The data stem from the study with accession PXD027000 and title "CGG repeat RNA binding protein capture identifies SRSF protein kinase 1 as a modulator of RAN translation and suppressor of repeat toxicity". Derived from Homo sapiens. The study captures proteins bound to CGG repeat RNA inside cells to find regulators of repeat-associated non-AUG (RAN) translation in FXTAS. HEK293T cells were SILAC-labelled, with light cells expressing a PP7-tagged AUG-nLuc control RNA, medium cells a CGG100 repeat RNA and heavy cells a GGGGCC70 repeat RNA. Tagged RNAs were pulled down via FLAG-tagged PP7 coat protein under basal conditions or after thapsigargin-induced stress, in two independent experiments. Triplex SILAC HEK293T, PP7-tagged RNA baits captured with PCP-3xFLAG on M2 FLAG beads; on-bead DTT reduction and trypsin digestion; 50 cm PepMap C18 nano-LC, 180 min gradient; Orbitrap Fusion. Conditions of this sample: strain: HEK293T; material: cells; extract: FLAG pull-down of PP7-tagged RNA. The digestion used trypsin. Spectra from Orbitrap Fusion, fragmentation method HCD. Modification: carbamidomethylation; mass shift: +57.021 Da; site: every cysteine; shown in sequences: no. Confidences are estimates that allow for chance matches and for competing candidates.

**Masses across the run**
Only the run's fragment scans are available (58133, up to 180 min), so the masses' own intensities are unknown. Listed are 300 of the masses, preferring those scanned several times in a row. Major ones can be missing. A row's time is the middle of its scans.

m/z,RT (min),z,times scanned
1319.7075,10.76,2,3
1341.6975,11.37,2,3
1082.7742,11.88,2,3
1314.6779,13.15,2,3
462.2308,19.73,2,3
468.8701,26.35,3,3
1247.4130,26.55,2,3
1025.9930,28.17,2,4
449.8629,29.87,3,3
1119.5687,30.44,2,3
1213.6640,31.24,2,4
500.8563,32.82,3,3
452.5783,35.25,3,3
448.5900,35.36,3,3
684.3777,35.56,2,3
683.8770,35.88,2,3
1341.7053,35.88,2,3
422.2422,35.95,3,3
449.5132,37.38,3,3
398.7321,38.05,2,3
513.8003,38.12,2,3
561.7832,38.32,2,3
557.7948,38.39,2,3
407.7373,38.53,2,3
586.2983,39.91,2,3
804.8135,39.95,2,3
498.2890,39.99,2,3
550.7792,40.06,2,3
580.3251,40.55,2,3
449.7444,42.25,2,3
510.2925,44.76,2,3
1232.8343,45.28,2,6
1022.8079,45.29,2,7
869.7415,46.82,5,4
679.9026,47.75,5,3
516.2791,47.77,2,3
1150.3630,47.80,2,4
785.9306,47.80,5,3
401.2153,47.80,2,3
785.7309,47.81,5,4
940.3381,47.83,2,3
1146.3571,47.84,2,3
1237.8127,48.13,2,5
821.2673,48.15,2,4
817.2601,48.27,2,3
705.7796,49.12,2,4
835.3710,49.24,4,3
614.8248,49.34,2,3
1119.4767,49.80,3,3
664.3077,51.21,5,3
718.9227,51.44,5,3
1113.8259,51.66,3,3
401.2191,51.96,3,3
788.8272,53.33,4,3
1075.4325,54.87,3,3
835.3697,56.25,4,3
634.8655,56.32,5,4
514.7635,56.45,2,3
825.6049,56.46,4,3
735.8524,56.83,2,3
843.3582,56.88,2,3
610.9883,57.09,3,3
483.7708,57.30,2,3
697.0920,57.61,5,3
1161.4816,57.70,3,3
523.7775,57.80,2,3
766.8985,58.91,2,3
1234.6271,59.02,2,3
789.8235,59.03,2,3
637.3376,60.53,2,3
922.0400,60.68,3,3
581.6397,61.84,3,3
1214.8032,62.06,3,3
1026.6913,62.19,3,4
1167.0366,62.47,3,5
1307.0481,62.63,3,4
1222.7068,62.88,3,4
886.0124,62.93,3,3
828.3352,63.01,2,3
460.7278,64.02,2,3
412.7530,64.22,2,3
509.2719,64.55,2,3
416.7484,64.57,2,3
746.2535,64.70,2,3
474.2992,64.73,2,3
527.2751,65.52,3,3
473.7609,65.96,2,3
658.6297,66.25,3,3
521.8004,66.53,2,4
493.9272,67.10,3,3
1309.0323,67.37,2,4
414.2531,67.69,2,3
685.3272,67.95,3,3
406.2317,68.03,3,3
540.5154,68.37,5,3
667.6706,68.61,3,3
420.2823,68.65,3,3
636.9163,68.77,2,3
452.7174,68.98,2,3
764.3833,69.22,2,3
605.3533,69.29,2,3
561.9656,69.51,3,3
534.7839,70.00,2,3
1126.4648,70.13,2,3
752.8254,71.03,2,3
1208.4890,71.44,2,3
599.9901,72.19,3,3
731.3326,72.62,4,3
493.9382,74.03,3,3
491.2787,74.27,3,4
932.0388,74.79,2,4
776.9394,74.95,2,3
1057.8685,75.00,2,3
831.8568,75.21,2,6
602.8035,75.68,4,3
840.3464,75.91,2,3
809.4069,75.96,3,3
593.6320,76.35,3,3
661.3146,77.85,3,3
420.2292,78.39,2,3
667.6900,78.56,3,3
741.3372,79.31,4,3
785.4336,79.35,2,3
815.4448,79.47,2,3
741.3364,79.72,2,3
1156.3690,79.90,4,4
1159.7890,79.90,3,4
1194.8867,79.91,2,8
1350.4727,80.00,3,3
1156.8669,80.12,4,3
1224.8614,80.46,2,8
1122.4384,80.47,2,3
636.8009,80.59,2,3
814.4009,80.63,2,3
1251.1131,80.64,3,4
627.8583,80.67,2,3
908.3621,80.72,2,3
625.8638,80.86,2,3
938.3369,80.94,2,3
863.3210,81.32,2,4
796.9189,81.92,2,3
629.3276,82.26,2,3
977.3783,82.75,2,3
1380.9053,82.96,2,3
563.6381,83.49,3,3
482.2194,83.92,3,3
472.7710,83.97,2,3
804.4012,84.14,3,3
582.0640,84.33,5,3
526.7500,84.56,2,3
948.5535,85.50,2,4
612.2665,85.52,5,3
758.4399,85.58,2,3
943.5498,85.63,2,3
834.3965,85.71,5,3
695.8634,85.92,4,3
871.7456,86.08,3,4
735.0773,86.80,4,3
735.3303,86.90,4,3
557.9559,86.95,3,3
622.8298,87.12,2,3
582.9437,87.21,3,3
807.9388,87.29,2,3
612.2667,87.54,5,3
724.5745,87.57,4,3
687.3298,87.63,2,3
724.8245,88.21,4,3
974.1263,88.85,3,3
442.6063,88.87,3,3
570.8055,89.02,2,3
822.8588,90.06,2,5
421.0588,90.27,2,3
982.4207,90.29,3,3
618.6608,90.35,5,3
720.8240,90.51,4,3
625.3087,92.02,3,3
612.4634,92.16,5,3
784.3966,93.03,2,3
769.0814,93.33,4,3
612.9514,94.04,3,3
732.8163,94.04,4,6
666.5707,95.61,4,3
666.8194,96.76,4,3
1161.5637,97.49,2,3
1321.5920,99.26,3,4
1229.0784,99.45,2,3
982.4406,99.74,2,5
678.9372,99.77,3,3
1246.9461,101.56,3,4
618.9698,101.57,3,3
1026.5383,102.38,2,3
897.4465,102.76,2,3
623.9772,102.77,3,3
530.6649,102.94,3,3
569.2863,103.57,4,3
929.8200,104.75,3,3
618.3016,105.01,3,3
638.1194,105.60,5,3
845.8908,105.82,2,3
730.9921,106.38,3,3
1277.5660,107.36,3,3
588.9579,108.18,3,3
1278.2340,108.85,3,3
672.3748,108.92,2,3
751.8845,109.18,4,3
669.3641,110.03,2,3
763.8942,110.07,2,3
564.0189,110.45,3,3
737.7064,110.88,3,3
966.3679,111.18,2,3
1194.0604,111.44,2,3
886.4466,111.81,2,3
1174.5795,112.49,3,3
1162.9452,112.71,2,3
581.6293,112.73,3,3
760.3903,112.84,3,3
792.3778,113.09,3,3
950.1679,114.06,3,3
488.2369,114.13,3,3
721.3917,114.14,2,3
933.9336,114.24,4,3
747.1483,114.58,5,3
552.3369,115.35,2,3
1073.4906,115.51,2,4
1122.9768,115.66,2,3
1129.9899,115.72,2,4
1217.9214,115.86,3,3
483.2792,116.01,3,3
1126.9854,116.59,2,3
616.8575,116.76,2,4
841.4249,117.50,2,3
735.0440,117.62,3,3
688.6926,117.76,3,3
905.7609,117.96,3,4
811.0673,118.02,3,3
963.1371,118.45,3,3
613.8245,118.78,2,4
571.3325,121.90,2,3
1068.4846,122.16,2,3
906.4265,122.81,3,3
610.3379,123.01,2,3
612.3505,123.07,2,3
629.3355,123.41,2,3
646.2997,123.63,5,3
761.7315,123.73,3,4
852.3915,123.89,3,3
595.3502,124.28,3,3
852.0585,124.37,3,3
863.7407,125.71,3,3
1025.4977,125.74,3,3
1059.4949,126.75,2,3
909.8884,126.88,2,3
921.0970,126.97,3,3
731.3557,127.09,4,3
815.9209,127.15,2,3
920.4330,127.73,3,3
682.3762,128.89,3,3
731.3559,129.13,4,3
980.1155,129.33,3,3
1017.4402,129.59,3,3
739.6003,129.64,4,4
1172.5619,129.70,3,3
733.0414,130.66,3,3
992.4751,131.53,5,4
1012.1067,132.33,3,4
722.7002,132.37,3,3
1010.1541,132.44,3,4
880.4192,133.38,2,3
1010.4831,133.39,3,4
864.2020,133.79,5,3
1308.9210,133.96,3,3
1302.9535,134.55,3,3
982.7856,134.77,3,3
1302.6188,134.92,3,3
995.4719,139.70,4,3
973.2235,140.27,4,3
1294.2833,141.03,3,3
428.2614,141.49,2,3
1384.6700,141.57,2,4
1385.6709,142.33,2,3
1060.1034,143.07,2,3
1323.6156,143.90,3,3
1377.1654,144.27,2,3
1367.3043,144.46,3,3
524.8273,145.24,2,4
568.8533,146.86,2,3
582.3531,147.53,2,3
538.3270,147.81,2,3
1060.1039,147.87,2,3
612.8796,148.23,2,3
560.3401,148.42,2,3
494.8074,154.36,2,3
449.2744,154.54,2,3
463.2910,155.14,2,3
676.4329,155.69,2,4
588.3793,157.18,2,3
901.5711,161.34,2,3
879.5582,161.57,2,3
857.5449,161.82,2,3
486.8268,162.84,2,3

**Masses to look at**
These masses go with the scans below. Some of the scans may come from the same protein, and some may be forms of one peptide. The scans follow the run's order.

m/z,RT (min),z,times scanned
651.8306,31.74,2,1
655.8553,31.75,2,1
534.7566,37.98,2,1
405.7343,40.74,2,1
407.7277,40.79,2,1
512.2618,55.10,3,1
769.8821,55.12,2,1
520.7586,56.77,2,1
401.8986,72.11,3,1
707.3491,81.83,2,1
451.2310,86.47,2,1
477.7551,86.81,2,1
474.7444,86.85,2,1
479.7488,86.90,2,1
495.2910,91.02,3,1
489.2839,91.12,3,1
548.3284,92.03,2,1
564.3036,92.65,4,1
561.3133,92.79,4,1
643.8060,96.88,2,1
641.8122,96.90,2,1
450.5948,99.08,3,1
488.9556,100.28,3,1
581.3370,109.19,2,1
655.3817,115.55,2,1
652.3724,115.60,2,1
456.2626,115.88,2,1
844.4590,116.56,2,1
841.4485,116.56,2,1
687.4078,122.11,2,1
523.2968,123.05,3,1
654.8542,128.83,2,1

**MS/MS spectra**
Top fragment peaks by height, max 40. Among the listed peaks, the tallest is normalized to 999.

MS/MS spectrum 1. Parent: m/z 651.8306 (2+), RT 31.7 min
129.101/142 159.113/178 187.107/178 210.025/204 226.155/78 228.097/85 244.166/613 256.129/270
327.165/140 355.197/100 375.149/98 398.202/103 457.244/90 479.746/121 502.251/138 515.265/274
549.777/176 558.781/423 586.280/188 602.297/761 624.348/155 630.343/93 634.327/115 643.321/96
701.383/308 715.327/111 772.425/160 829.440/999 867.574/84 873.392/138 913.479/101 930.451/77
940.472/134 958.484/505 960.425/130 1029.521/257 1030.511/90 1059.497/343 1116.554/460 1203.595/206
Proposed peptide: VSSAEGAAKEEPK
Probability correct: 99%
Peak annotations:
129.10 → y1-H2O+
159.11 → a2+
187.11 → b2+
226.16 → y2-H2O+
244.17 → y2+
256.13 → b3-H2O+
327.17 → b4-H2O+
355.20 → y3-H2O+
375.15 → internal-SSAE
479.75 → y9++
502.25 → y4+
515.27 → y10++
549.78 → y11-H2O++
558.78 → y11++
602.30 → y12++
630.34 → y5+
643.32 → precursor-NH3++
701.38 → y6+
772.43 → y7+
829.44 → y8+
930.45 → b10+
940.47 → y9-H2O+
958.48 → y9+
1029.52 → y10+
1059.50 → b11+
1116.55 → y11+
1203.60 → y12+

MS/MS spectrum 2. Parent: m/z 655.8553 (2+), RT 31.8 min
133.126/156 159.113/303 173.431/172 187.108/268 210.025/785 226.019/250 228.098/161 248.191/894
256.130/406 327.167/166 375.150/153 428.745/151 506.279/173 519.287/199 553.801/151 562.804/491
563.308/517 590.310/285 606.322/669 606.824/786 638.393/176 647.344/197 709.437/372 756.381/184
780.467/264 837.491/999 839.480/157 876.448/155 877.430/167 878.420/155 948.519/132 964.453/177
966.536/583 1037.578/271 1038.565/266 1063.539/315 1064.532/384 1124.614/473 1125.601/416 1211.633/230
Against scan 1, this peptide measures about 8.05 Da heavier. Recurring here: scan 1's b2+. Shifted by that mass: that scan's y5+ to 638.39, y6+ to 709.44, y7+ to 780.47, y8+ to 837.49, y9+ to 966.54.
Proposed peptide: VSSAEGAAK[+4.0251]EEPK[+4.0251]
Probability correct: 99%
Peak annotations:
133.13 → y1-H2O+
159.11 → a2+
187.11 → b2+
248.19 → y2+
256.13 → b3-H2O+
327.17 → b4-H2O+
375.15 → internal-SSAE
506.28 → y4+
519.29 → y10++
553.80 → y11-H2O++
562.80 → y11++
563.31 → y11++ isotope
606.32 → y12++
606.82 → y12++ isotope
638.39 → y5+
647.34 → precursor-NH3++
709.44 → y6+
780.47 → y7+
837.49 → y8+
948.52 → y9-H2O+
966.54 → y9+
1037.58 → y10+
1063.54 → b11+
1124.61 → y11+
1211.63 → y12+

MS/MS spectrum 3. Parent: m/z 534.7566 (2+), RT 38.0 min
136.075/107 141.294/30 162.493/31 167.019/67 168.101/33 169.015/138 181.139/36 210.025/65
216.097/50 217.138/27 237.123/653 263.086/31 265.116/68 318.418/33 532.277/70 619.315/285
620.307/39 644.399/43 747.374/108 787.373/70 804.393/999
Proposed peptide: TYGQSTYSR[+6.0201]
Probability correct: 99%
Peak annotations:
136.08 → imm Y
181.14 → y1+
216.10 → internal-QS
237.12 → a2+
265.12 → b2+
532.28 → y4+
619.32 → y5+
747.37 → y6+
787.37 → y7-NH3+
804.39 → y7+

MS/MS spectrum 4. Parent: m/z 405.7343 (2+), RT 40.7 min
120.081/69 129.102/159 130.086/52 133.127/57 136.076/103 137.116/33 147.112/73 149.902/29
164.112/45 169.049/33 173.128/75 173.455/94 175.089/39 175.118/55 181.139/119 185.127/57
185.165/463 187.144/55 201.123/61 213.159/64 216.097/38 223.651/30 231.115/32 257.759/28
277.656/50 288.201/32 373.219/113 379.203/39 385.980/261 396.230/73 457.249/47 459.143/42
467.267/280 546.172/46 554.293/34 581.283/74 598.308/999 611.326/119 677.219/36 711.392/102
Proposed peptide: VIMATNR[+6.0201]
Probability correct: 50%
Runners-up: VLMATNR[+6.0201] (50%)
Mass alone cannot separate the I and L versions.
Peak annotations, assuming the first:
164.11 → y1-NH3+
181.14 → y1+
185.17 → a2+
213.16 → b2+
216.10 → internal-TN
379.20 → y3-NH3+
396.23 → y3+
467.27 → y4+
581.28 → y5-NH3+
598.31 → y5+
711.39 → y6+

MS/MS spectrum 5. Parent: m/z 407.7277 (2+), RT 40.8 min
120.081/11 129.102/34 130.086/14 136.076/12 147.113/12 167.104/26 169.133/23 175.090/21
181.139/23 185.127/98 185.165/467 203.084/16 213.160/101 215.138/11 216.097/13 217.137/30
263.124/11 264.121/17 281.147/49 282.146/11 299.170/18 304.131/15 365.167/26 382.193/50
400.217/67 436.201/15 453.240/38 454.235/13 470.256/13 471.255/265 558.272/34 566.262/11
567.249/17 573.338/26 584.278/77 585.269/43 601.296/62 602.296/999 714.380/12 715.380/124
Proposed peptide: VIMATNR[+10.0083]
Probability correct: 50%
Runners-up: VLMATNR[+10.0083] (50%)
Mass alone cannot separate the I and L versions.
Peak annotations, assuming the first:
175.09 → internal-MA-CO
185.13 → y1+
185.17 → a2+
203.08 → internal-MA
213.16 → b2+
216.10 → internal-TN
282.15 → y2-NH3+
299.17 → y2+
304.13 → internal-MAT
400.22 → y3+
471.26 → y4+
585.27 → y5-NH3+
602.30 → y5+
715.38 → y6+

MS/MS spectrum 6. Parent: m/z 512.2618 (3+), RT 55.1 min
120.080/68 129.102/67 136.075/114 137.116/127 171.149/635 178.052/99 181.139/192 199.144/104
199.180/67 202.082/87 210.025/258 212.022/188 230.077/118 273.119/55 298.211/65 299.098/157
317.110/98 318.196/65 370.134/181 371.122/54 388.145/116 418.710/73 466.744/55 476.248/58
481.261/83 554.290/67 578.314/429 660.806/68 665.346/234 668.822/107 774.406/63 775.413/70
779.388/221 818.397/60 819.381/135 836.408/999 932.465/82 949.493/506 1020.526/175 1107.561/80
Proposed peptide: VVDNSALGNSPYHR[+6.0201]
Probability correct: 99%
Peak annotations:
136.08 → imm Y
171.15 → a2+
181.14 → y1+
199.14 → b2+
202.08 → internal-NS
230.08 → internal-DN
273.12 → internal-NSA
299.10 → internal-DNS-H2O
317.11 → internal-DNS
318.20 → y2+
388.15 → internal-DNSA
418.71 → y7++
481.26 → y3+
554.29 → y10++
578.31 → y4+
665.35 → y5+
668.82 → y12++
779.39 → y6+
818.40 → y7-H2O+
819.38 → y7-NH3+
836.41 → y7+
932.47 → y8-NH3+
949.49 → y8+
1020.53 → y9+
1107.56 → y10+

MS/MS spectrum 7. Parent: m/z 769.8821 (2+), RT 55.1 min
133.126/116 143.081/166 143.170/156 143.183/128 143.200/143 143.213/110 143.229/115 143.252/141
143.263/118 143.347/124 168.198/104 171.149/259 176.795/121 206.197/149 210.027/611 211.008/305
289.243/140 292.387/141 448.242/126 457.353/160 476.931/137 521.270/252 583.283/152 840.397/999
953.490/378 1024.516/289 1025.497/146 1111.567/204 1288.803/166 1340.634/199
Compared with scan 6, this peptide measures about 3.99 Da heavier. Shifted by that mass: that scan's y7+ to 840.40, y8+ to 953.49, y9+ to 1024.52, y10+ to 1111.57.
Proposed peptide: VVDNSALGNSPYHR[+10.0083]
Probability correct: 90%
Peak annotations:
171.15 → a2+
840.40 → y7+
953.49 → y8+
1024.52 → y9+
1111.57 → y10+
1340.63 → y12+

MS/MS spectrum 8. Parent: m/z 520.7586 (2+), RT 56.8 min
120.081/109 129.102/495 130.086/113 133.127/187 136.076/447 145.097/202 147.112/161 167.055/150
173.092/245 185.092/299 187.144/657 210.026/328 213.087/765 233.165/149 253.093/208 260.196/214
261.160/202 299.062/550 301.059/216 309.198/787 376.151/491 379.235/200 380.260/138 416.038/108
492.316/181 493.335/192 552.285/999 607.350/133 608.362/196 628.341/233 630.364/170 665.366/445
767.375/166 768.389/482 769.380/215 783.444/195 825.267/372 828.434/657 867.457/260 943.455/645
Proposed peptide: PDYLGADQR[+6.0201]
Probability correct: 99%
Peak annotations:
136.08 → imm Y
185.09 → a2+
213.09 → b2+
309.20 → y2+
376.15 → b3+
552.29 → y5+
665.37 → y6+
828.43 → y7+
943.46 → y8+

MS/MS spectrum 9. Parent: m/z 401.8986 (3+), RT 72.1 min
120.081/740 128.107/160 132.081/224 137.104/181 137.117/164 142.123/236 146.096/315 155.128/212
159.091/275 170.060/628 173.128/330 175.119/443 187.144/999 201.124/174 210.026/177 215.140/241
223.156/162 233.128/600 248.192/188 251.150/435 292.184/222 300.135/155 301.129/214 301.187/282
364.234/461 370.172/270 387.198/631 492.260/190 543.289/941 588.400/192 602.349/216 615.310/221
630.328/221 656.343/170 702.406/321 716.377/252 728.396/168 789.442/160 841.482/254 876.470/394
Proposed peptide: LTISSPLEAHK[+8.0142]
Probability correct: 99%
Peak annotations:
137.12 → y1-H2O+
155.13 → y1+
187.14 → a2+
215.14 → b2+
292.18 → y2+
492.26 → y4+
602.35 → precursor++
702.41 → y6+
789.44 → y7+
841.48 → b8+
876.47 → y8+

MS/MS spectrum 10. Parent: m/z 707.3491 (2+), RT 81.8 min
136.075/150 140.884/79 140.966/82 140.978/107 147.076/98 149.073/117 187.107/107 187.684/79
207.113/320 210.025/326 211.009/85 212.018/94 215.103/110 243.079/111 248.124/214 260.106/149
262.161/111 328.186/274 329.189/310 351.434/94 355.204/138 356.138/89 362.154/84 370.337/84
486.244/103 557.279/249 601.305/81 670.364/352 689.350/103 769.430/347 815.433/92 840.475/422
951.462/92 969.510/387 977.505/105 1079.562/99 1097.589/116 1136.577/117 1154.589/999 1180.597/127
Proposed peptide: MQGQEAVLAMSSR[+6.0201]
Probability correct: 99%
Peak annotations:
243.08 → b2-NH3+
260.11 → b2+
355.20 → y3+
486.24 → y4+
557.28 → y5+
670.36 → y6+
769.43 → y7+
840.48 → y8+
969.51 → y9+
1079.56 → y10-H2O+
1136.58 → y11-H2O+
1154.59 → y11+

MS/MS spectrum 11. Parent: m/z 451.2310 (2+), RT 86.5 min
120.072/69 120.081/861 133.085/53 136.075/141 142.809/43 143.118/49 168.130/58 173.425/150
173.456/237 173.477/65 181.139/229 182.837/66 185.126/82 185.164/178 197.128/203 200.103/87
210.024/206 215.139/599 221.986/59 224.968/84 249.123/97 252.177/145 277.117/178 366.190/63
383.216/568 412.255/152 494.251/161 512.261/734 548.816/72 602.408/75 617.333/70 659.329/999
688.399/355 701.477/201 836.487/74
Proposed peptide: ELFEMAR[+6.0201]
Probability correct: 99%
Peak annotations:
120.08 → imm F
181.14 → y1+
215.14 → a2+
249.12 → internal-FE-CO
252.18 → y2+
277.12 → internal-FE
366.19 → y3-NH3+
383.22 → y3+
494.25 → y4-H2O+
512.26 → y4+
659.33 → y5+

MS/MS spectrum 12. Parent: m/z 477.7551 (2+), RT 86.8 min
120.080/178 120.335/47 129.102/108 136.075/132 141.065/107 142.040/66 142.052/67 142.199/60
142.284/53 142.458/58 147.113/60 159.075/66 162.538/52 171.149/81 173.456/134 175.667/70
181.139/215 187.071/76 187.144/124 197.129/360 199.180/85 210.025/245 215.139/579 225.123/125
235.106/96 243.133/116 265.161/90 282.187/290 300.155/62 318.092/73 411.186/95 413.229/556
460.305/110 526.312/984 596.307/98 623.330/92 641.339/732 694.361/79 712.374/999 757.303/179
Proposed peptide: ELADLMTR[+6.0201]
Probability correct: 99%
Peak annotations:
159.08 → internal-AD-CO
181.14 → y1+
187.07 → internal-AD
215.14 → a2+
225.12 → b2-H2O+
243.13 → b2+
265.16 → y2-NH3+
282.19 → y2+
300.16 → internal-LAD
411.19 → b4-H2O+
413.23 → y3+
526.31 → y4+
623.33 → y5-H2O+
641.34 → y5+
694.36 → y6-H2O+
712.37 → y6+

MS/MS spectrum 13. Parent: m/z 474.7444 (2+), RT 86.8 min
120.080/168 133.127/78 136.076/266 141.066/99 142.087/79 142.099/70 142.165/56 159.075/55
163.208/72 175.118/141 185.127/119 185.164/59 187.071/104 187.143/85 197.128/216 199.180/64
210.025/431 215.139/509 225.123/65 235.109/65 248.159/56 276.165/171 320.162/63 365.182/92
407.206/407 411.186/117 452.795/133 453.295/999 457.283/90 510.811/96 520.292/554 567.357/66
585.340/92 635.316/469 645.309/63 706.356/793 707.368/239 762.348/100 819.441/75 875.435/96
Against scan 12, this peptide measures about 6.02 Da lighter. Shifted by that mass: that scan's y1+ to 175.12, y2+ to 276.17, y3+ to 407.21, y4+ to 520.29, y5+ to 635.32.
Proposed peptide: ELADLMTR
Probability correct: 99%
Peak annotations:
159.08 → internal-AD-CO
175.12 → y1+
185.13 → internal-LA
187.07 → internal-AD
215.14 → a2+
225.12 → b2-H2O+
276.17 → y2+
407.21 → y3+
411.19 → b4-H2O+
520.29 → y4+
635.32 → y5+
706.36 → y6+
819.44 → y7+

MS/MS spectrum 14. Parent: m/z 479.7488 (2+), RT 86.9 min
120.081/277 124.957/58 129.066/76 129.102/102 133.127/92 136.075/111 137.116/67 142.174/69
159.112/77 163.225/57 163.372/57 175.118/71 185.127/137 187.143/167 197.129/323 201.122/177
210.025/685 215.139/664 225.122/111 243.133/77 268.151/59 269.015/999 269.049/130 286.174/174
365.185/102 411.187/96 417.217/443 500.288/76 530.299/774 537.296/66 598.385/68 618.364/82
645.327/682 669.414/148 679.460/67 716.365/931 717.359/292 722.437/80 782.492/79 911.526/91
Against scan 13, this peptide measures about 10.01 Da heavier. Shifted by that mass: that scan's y1+ to 185.13, y2+ to 286.17, y3+ to 417.22, y4+ to 530.30, y5+ to 645.33.
Proposed peptide: ELADLMTR[+10.0083]
Probability correct: 99%
Peak annotations:
185.13 → y1+
215.14 → a2+
225.12 → b2-H2O+
243.13 → b2+
286.17 → y2+
411.19 → b4-H2O+
417.22 → y3+
530.30 → y4+
645.33 → y5+
716.37 → y6+

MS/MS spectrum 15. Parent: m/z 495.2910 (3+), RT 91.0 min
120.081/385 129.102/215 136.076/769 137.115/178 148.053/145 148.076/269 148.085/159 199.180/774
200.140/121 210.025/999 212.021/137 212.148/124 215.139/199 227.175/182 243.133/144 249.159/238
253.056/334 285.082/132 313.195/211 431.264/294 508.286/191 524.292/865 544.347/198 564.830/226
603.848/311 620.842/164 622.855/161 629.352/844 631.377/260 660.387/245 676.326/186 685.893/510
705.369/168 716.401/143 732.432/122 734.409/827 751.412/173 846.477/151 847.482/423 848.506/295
Proposed peptide: ILELLR[+10.0083]PDPNTGK[+8.0142]
Probability correct: 99%
Peak annotations:
137.12 → y1-H2O+
199.18 → a2+
212.15 → y2+
227.18 → b2+
313.20 → y3+
508.29 → y9++
524.29 → y5+
564.83 → y10++
620.84 → y11-NH3++
629.35 → y11++
685.89 → y12++

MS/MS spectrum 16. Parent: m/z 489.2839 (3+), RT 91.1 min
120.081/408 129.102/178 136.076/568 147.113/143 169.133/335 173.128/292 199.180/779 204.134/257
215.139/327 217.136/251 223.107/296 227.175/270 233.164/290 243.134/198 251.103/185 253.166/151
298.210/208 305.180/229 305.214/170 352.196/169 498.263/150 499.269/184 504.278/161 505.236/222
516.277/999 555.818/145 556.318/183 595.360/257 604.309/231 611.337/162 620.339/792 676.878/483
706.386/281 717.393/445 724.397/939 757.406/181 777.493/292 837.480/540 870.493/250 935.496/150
Against scan 15, this peptide measures about 18.02 Da lighter. Recurring here: that scan's b2+. Shifted by that mass, divided by the ion's charge: scan 15's y9++ to 499.27, y10++ to 555.82, y11++ to 620.34, y12++ to 676.88.
Proposed peptide: ILELLRPDPNTGK
Probability correct: 99%
Peak annotations:
129.10 → y1-H2O+
147.11 → y1+
199.18 → a2+
204.13 → y2+
227.18 → b2+
305.18 → y3+
498.26 → y5-H2O+
499.27 → y9++
516.28 → y5+
555.82 → y10++
556.32 → y10++ isotope
611.34 → y11-H2O++
620.34 → y11++
676.88 → y12++

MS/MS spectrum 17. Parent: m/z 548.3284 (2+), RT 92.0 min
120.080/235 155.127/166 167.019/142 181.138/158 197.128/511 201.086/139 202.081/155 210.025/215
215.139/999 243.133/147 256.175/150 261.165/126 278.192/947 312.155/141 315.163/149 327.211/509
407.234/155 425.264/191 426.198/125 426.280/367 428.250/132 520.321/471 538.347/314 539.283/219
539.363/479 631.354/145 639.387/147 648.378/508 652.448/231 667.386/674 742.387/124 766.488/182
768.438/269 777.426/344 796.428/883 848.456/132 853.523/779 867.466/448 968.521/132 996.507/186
Proposed peptide: EISNLLVATK[+8.0142]
Probability correct: 99%
Peak annotations:
155.13 → y1+
215.14 → a2+
243.13 → b2+
256.18 → y2+
312.16 → b3-H2O+
327.21 → y3+
426.20 → b4-H2O+
426.28 → y4+
428.25 → internal-ISNL
539.28 → b5-H2O+
539.36 → y5+
652.45 → y6+
766.49 → y7+
853.52 → y8+

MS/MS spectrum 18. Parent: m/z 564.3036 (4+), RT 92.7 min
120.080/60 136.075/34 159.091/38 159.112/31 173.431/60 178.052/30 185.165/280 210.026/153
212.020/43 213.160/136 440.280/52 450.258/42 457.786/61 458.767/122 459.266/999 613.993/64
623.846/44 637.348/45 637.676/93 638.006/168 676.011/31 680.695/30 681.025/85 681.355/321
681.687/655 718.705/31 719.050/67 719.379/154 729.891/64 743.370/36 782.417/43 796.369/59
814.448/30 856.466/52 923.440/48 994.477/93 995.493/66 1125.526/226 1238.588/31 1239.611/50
Proposed peptide: VLMATNR[+10.0083]PDTLDPALMR[+10.0083]PGR[+10.0083]
Probability correct: 90%
Peak annotations:
185.17 → a2+
213.16 → b2+
459.27 → y8++
613.99 → y16+++
623.85 → y11++
637.68 → y17+++
638.01 → y17+++ isotope
681.36 → y12++
719.05 → y19+++
719.38 → y19+++ isotope
729.89 → y13++

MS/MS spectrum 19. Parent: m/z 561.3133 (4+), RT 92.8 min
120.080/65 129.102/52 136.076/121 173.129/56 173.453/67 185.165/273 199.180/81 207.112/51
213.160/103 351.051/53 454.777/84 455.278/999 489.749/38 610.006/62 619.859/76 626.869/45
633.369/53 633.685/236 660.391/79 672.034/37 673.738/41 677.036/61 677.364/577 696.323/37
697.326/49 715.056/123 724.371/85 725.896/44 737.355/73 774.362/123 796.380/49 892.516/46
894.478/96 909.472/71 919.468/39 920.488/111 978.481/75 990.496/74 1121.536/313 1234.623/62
Relative to scan 18, this peptide measures about 11.96 Da lighter. Shared peaks include scan 18's b2+. Shifted by that mass, divided by the ion's charge: that scan's y16+++ to 610.01, y17+++ to 633.69, y19+++ to 715.06.
Proposed peptide: VLMATNR[+6.0201]PDTLDPALMR[+6.0201]PGR[+6.0201]
Probability correct: 90%
Peak annotations:
185.17 → a2+
213.16 → b2+
455.28 → y8++
610.01 → y16+++
619.86 → y11++
633.69 → y17+++
677.36 → y12++
715.06 → y19+++
725.90 → y13++
892.52 → y8-NH3+

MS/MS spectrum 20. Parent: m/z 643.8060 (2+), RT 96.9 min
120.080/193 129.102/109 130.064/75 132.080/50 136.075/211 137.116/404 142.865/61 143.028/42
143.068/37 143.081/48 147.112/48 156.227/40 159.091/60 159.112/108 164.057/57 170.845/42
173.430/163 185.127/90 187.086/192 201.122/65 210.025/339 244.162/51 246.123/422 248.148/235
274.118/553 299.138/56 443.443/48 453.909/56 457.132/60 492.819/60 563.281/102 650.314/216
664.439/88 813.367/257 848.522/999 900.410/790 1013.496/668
Proposed peptide: SWLSYSYQSR[+10.0083]
Probability correct: 99%
Peak annotations:
136.08 → imm Y
159.09 → imm W
185.13 → y1+
201.12 → internal-LS
246.12 → a2+
274.12 → b2+
563.28 → y4+
650.31 → y5+
813.37 → y6+
900.41 → y7+
1013.50 → y8+

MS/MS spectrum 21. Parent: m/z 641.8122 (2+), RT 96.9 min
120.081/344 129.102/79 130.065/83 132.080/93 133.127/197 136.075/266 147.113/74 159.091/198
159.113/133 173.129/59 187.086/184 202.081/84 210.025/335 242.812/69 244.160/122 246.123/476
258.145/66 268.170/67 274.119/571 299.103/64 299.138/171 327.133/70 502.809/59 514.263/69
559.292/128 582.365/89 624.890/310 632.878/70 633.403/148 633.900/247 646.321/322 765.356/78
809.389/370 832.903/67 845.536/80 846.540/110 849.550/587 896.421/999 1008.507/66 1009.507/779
Relative to scan 20, this peptide measures about 3.99 Da lighter. The peaks in common include scan 20's b2+. Moved by the same mass: scan 20's y4+ to 559.29, y5+ to 646.32, y6+ to 809.39, y7+ to 896.42, y8+ to 1009.51.
Proposed peptide: SWLSYSYQSR[+6.0201]
Probability correct: 99%
Peak annotations:
136.08 → imm Y
159.09 → imm W
246.12 → a2+
268.17 → y2+
274.12 → b2+
559.29 → y4+
646.32 → y5+
809.39 → y6+
896.42 → y7+
1009.51 → y8+

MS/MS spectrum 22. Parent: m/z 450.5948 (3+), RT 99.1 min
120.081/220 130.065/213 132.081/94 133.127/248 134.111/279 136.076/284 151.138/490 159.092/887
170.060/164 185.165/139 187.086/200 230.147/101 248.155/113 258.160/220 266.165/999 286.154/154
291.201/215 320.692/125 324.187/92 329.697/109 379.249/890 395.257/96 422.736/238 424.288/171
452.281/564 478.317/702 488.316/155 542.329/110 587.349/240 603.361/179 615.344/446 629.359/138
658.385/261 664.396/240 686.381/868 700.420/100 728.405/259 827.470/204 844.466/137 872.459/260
Proposed peptide: K[+4.0251]VM[+15.9949]HLQDVEVK[+4.0251]
Probability correct: 35%
Peak annotations:
133.13 → y1-H2O+
134.11 → y1-NH3+
151.14 → y1+
379.25 → y3+
478.32 → y4+
844.47 → a7+
872.46 → b7+

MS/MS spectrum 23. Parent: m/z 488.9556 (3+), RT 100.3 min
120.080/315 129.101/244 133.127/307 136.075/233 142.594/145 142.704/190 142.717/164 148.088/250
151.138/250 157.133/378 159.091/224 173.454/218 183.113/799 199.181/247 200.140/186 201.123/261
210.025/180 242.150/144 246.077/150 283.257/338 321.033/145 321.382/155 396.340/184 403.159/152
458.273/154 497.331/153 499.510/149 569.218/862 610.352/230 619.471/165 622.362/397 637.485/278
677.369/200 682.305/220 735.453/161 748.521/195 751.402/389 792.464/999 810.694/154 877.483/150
Proposed peptide: QVEDDIQQLLK[+4.0251]K[+4.0251]
Probability correct: 80%
Peak annotations:
133.13 → y1-H2O+
151.14 → y1+
200.14 → a2+
283.26 → y2+
396.34 → y3+
497.33 → y8++
569.22 → b5-H2O+
610.35 → y10-H2O++
637.49 → y5+
682.31 → b6-H2O+
748.52 → y6-NH3+

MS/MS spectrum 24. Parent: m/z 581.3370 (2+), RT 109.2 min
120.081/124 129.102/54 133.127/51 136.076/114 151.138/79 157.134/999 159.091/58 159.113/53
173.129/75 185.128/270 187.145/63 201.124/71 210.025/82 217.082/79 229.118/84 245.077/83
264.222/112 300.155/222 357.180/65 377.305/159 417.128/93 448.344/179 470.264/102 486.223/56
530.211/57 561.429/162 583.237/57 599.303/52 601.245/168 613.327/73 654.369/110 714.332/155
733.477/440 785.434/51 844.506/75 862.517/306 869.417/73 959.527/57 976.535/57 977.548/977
Proposed peptide: ALDEGDIALLK[+4.0251]
Probability correct: 99%
Peak annotations:
133.13 → y1-H2O+
151.14 → y1+
157.13 → a2+
185.13 → b2+
201.12 → internal-LD-CO
217.08 → internal-DE-CO
229.12 → internal-LD
245.08 → internal-DE
264.22 → y2+
300.16 → b3+
357.18 → internal-GDIA
377.31 → y3+
417.13 → internal-DEGD
448.34 → y4+
486.22 → b5+
561.43 → y5+
583.24 → b6-H2O+
601.25 → b6+
714.33 → b7+
733.48 → y7+
844.51 → y8-H2O+
862.52 → y8+
959.53 → y9-H2O+
977.55 → y9+

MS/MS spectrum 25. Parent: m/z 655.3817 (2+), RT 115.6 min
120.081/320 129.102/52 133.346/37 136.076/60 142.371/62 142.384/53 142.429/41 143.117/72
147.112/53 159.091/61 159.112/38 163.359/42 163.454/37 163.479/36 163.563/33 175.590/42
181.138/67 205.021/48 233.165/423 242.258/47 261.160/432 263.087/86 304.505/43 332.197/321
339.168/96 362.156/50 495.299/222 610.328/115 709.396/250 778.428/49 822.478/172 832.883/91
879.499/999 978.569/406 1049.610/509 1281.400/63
Proposed peptide: FLAVGLVDNTVR[+6.0201]
Probability correct: 99%
Peak annotations:
120.08 → imm F
181.14 → y1+
233.17 → a2+
261.16 → b2+
332.20 → b3+
495.30 → y4+
610.33 → y5+
709.40 → y6+
822.48 → y7+
879.50 → y8+
978.57 → y9+
1049.61 → y10+

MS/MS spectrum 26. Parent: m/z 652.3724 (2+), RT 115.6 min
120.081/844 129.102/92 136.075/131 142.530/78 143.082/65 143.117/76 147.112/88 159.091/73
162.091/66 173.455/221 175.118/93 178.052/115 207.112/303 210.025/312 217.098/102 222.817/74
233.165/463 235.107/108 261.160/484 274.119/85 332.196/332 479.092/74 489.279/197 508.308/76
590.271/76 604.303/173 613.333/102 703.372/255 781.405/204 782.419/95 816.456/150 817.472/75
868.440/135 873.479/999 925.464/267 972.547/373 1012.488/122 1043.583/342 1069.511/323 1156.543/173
Compared with scan 25, the neutral mass is about 6.02 Da lighter. The peaks in common include that scan's b2+ and b3+. Shifted by that mass: that scan's y1+ to 175.12, y4+ to 489.28, y5+ to 604.30, y6+ to 703.37, y7+ to 816.46.
Proposed peptide: FLAVGLVDNTVR
Probability correct: 99%
Peak annotations:
120.08 → imm F
175.12 → y1+
233.17 → a2+
261.16 → b2+
332.20 → b3+
489.28 → y4+
604.30 → y5+
703.37 → y6+
816.46 → y7+
873.48 → y8+
972.55 → y9+
1043.58 → y10+

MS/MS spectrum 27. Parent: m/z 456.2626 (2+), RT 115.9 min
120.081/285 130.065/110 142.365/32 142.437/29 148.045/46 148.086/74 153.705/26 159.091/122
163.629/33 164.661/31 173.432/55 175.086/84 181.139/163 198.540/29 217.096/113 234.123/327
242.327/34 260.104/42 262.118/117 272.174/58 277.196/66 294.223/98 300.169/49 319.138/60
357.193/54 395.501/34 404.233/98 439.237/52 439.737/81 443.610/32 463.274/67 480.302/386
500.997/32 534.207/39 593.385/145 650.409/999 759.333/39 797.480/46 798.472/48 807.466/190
Proposed peptide: NFGIWLR[+6.0201]
Probability correct: 99%
Peak annotations:
120.08 → imm F
159.09 → imm W
181.14 → y1+
234.12 → a2+
262.12 → b2+
272.17 → internal-IW-CO
277.20 → y2-NH3+
294.22 → y2+
300.17 → internal-IW
319.14 → b3+
357.19 → internal-GIW
463.27 → y3-NH3+
480.30 → y3+
593.39 → y4+
650.41 → y5+
797.48 → y6+

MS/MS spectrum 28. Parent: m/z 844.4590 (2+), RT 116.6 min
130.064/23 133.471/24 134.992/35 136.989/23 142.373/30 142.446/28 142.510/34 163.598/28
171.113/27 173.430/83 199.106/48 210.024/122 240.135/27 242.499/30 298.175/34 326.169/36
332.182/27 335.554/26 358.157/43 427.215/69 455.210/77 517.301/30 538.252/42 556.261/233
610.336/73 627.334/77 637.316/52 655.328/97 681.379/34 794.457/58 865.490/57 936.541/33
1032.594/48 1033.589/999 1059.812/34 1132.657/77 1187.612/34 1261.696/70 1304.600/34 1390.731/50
Proposed peptide: TPVEEVPAAIAPFQGR[+6.0201]
Probability correct: 99%
Peak annotations:
171.11 → a2+
199.11 → b2+
240.14 → internal-PAA
298.18 → b3+
326.17 → internal-PVE
358.16 → internal-VEE
427.22 → b4+
455.21 → internal-PVEE
517.30 → y10++
538.25 → b5-H2O+
556.26 → b5+
610.34 → y5+
627.33 → a6+
637.32 → b6-H2O+
655.33 → b6+
681.38 → y6+
794.46 → y7+
865.49 → y8+
936.54 → y9+
1033.59 → y10+
1132.66 → y11+
1261.70 → y12+
1390.73 → y13+

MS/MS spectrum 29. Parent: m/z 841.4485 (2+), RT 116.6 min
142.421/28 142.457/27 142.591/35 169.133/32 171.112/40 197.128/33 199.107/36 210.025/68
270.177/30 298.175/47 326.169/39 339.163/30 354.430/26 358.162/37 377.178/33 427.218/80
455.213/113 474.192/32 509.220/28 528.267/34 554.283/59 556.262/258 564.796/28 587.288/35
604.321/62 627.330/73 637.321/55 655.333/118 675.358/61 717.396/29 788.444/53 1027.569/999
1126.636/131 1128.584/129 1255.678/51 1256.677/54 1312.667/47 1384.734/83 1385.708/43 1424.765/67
Against scan 28, this peptide measures about 6.02 Da lighter. Shared peaks include that scan's b2+, b3+, b4+, b5+ and b6+. Moved by the same mass: that scan's y5+ to 604.32, y6+ to 675.36, y7+ to 788.44, y10+ to 1027.57, y11+ to 1126.64.
Proposed peptide: TPVEEVPAAIAPFQGR
Probability correct: 99%
Peak annotations:
169.13 → internal-PV-CO
171.11 → a2+
197.13 → internal-PV
199.11 → b2+
298.18 → b3+
326.17 → internal-PVE
358.16 → internal-VEE
427.22 → b4+
455.21 → internal-PVEE
528.27 → a5+
554.28 → internal-PVEEV
556.26 → b5+
587.29 → y5-NH3+
604.32 → y5+
637.32 → b6-H2O+
655.33 → b6+
675.36 → y6+
788.44 → y7+
1027.57 → y10+
1126.64 → y11+
1255.68 → y12+
1256.68 → y12+ isotope
1384.73 → y13+

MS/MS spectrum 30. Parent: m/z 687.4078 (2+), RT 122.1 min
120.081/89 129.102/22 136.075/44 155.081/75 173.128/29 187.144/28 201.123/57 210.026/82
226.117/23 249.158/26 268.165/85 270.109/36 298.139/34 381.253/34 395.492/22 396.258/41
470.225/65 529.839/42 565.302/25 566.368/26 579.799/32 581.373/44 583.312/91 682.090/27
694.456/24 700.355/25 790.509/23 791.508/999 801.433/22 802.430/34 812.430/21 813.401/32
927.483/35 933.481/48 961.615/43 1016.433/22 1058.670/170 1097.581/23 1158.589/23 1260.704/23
Proposed peptide: LSDPGIPITVLSR[+6.0201]
Probability correct: 99%
Peak annotations:
155.08 → internal-PG
173.13 → a2+
201.12 → b2+
268.17 → internal-PGI
270.11 → internal-DPG
298.14 → b3-H2O+
381.25 → y3+
396.26 → y7++
470.23 → b5+
529.84 → y10++
565.30 → b6-H2O+
581.37 → y5+
583.31 → b6+
694.46 → y6+
791.51 → y7+
961.62 → y9+
1058.67 → y10+

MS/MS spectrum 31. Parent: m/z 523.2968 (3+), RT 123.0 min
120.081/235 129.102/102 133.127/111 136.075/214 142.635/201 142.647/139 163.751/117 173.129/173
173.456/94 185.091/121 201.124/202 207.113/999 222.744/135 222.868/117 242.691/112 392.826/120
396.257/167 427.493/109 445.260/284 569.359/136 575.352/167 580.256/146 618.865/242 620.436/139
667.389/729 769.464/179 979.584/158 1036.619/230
Proposed peptide: SFPSLGDLMSHLK[+4.0251]K[+4.0251]
Probability correct: 90%
Peak annotations:
120.08 → imm F
133.13 → y1-H2O+
173.13 → internal-SL-CO
185.09 → internal-PS
201.12 → internal-SL
207.11 → a2+
575.35 → y10++
618.87 → y11++
620.44 → y5+
667.39 → y12++
979.58 → y8+
1036.62 → y9+

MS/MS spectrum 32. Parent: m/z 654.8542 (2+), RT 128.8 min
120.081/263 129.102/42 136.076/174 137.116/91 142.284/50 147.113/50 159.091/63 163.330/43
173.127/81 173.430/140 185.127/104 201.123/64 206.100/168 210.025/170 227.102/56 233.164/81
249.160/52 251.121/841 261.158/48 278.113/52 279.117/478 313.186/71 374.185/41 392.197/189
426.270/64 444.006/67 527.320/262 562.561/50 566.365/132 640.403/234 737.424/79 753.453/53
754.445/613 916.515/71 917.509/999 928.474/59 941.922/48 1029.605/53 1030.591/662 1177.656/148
Proposed peptide: MFLYNLTLQR[+10.0083]
Probability correct: 99%
Peak annotations:
120.08 → imm F
136.08 → imm Y
185.13 → y1+
233.16 → internal-FL-CO
251.12 → a2+
261.16 → internal-FL
278.11 → internal-YN
279.12 → b2+
313.19 → y2+
392.20 → b3+
426.27 → y3+
527.32 → y4+
640.40 → y5+
737.42 → y6-NH3+
754.45 → y6+
917.51 → y7+
1030.59 → y8+
1177.66 → y9+

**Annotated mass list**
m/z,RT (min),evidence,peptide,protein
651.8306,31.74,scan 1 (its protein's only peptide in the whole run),VSSAEGAAKEEPK,HMGN1 (rests on one peptide)
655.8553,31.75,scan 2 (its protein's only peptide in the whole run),VSSAEGAAK[+4.0251]EEPK[+4.0251],HMGN1 (rests on one peptide)
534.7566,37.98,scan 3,TYGQSTYSR[+6.0201],PSMC2
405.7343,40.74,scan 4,VIMATNR[+6.0201] (I or L uncertain),PSMC2 (or a close relative)
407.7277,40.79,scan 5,VIMATNR[+10.0083] (I or L uncertain),PSMC2 (or a close relative)
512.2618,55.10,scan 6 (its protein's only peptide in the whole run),VVDNSALGNSPYHR[+6.0201],MRPL14 (rests on one peptide)
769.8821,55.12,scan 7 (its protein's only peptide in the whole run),VVDNSALGNSPYHR[+10.0083],MRPL14 (rests on one peptide)
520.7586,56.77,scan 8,PDYLGADQR[+6.0201],PSMC2
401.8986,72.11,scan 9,LTISSPLEAHK[+8.0142],SF3B3
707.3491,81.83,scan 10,MQGQEAVLAMSSR[+6.0201],SF3B3
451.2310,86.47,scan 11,ELFEMAR[+6.0201],PSMC2
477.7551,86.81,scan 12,ELADLMTR[+6.0201],JAK1
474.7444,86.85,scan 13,ELADLMTR,JAK1
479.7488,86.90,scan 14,ELADLMTR[+10.0083],JAK1
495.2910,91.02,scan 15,ILELLR[+10.0083]PDPNTGK[+8.0142],SF3B3
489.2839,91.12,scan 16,ILELLRPDPNTGK,SF3B3
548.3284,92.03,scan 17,EISNLLVATK[+8.0142],JAK1
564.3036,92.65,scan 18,VLMATNR[+10.0083]PDTLDPALMR[+10.0083]PGR[+10.0083],PSMC2
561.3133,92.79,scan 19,VLMATNR[+6.0201]PDTLDPALMR[+6.0201]PGR[+6.0201],PSMC2
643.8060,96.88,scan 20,SWLSYSYQSR[+10.0083],SF3B3
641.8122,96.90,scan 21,SWLSYSYQSR[+6.0201],SF3B3
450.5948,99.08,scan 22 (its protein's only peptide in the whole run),K[+4.0251]VM[+15.9949]HLQDVEVK[+4.0251] (only a guess),"TRIM4, if the peptide is right (rests on one peptide)"
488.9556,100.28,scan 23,QVEDDIQQLLK[+4.0251]K[+4.0251] (uncertain),"PSMC2, if the peptide is right"
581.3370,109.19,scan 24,ALDEGDIALLK[+4.0251],PSMC2
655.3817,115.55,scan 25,FLAVGLVDNTVR[+6.0201],SF3B3
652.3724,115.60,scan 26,FLAVGLVDNTVR,SF3B3
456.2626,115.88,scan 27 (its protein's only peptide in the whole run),NFGIWLR[+6.0201],RPL18A (rests on one peptide)
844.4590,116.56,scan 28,TPVEEVPAAIAPFQGR[+6.0201],SF3B3
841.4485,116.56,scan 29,TPVEEVPAAIAPFQGR,SF3B3
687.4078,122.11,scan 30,LSDPGIPITVLSR[+6.0201],JAK1
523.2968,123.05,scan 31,SFPSLGDLMSHLK[+4.0251]K[+4.0251],JAK1
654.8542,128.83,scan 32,MFLYNLTLQR[+10.0083],SF3B3

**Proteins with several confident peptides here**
- Scans 3, 4, 5, 8, 11, 18, 19 and 24: 6 peptides of 26S proteasome regulatory subunit 7 (PSMC2, P35998). These scans cover residues 2-10, 24-43, 259-265 and 317-336 of its 433 residues. 1 of the peptides could also come from a close relative. Scan 23 may belong here too.
- Scans 9, 10, 15, 16, 20, 21, 25, 26, 28, 29 and 32: 7 peptides of Splicing factor 3B subunit 3 (SF3B3, Q15393). These scans cover residues 1-10, 37-49, 152-162, 604-615, 706-728 and 943-958 of its 1217 residues.
- Scans 12, 13, 14, 17, 30 and 31: 4 peptides of Tyrosine-protein kinase JAK1 (JAK1, P23458). These scans cover residues 515-528, 550-559, 737-749 and 819-826 of its 1154 residues.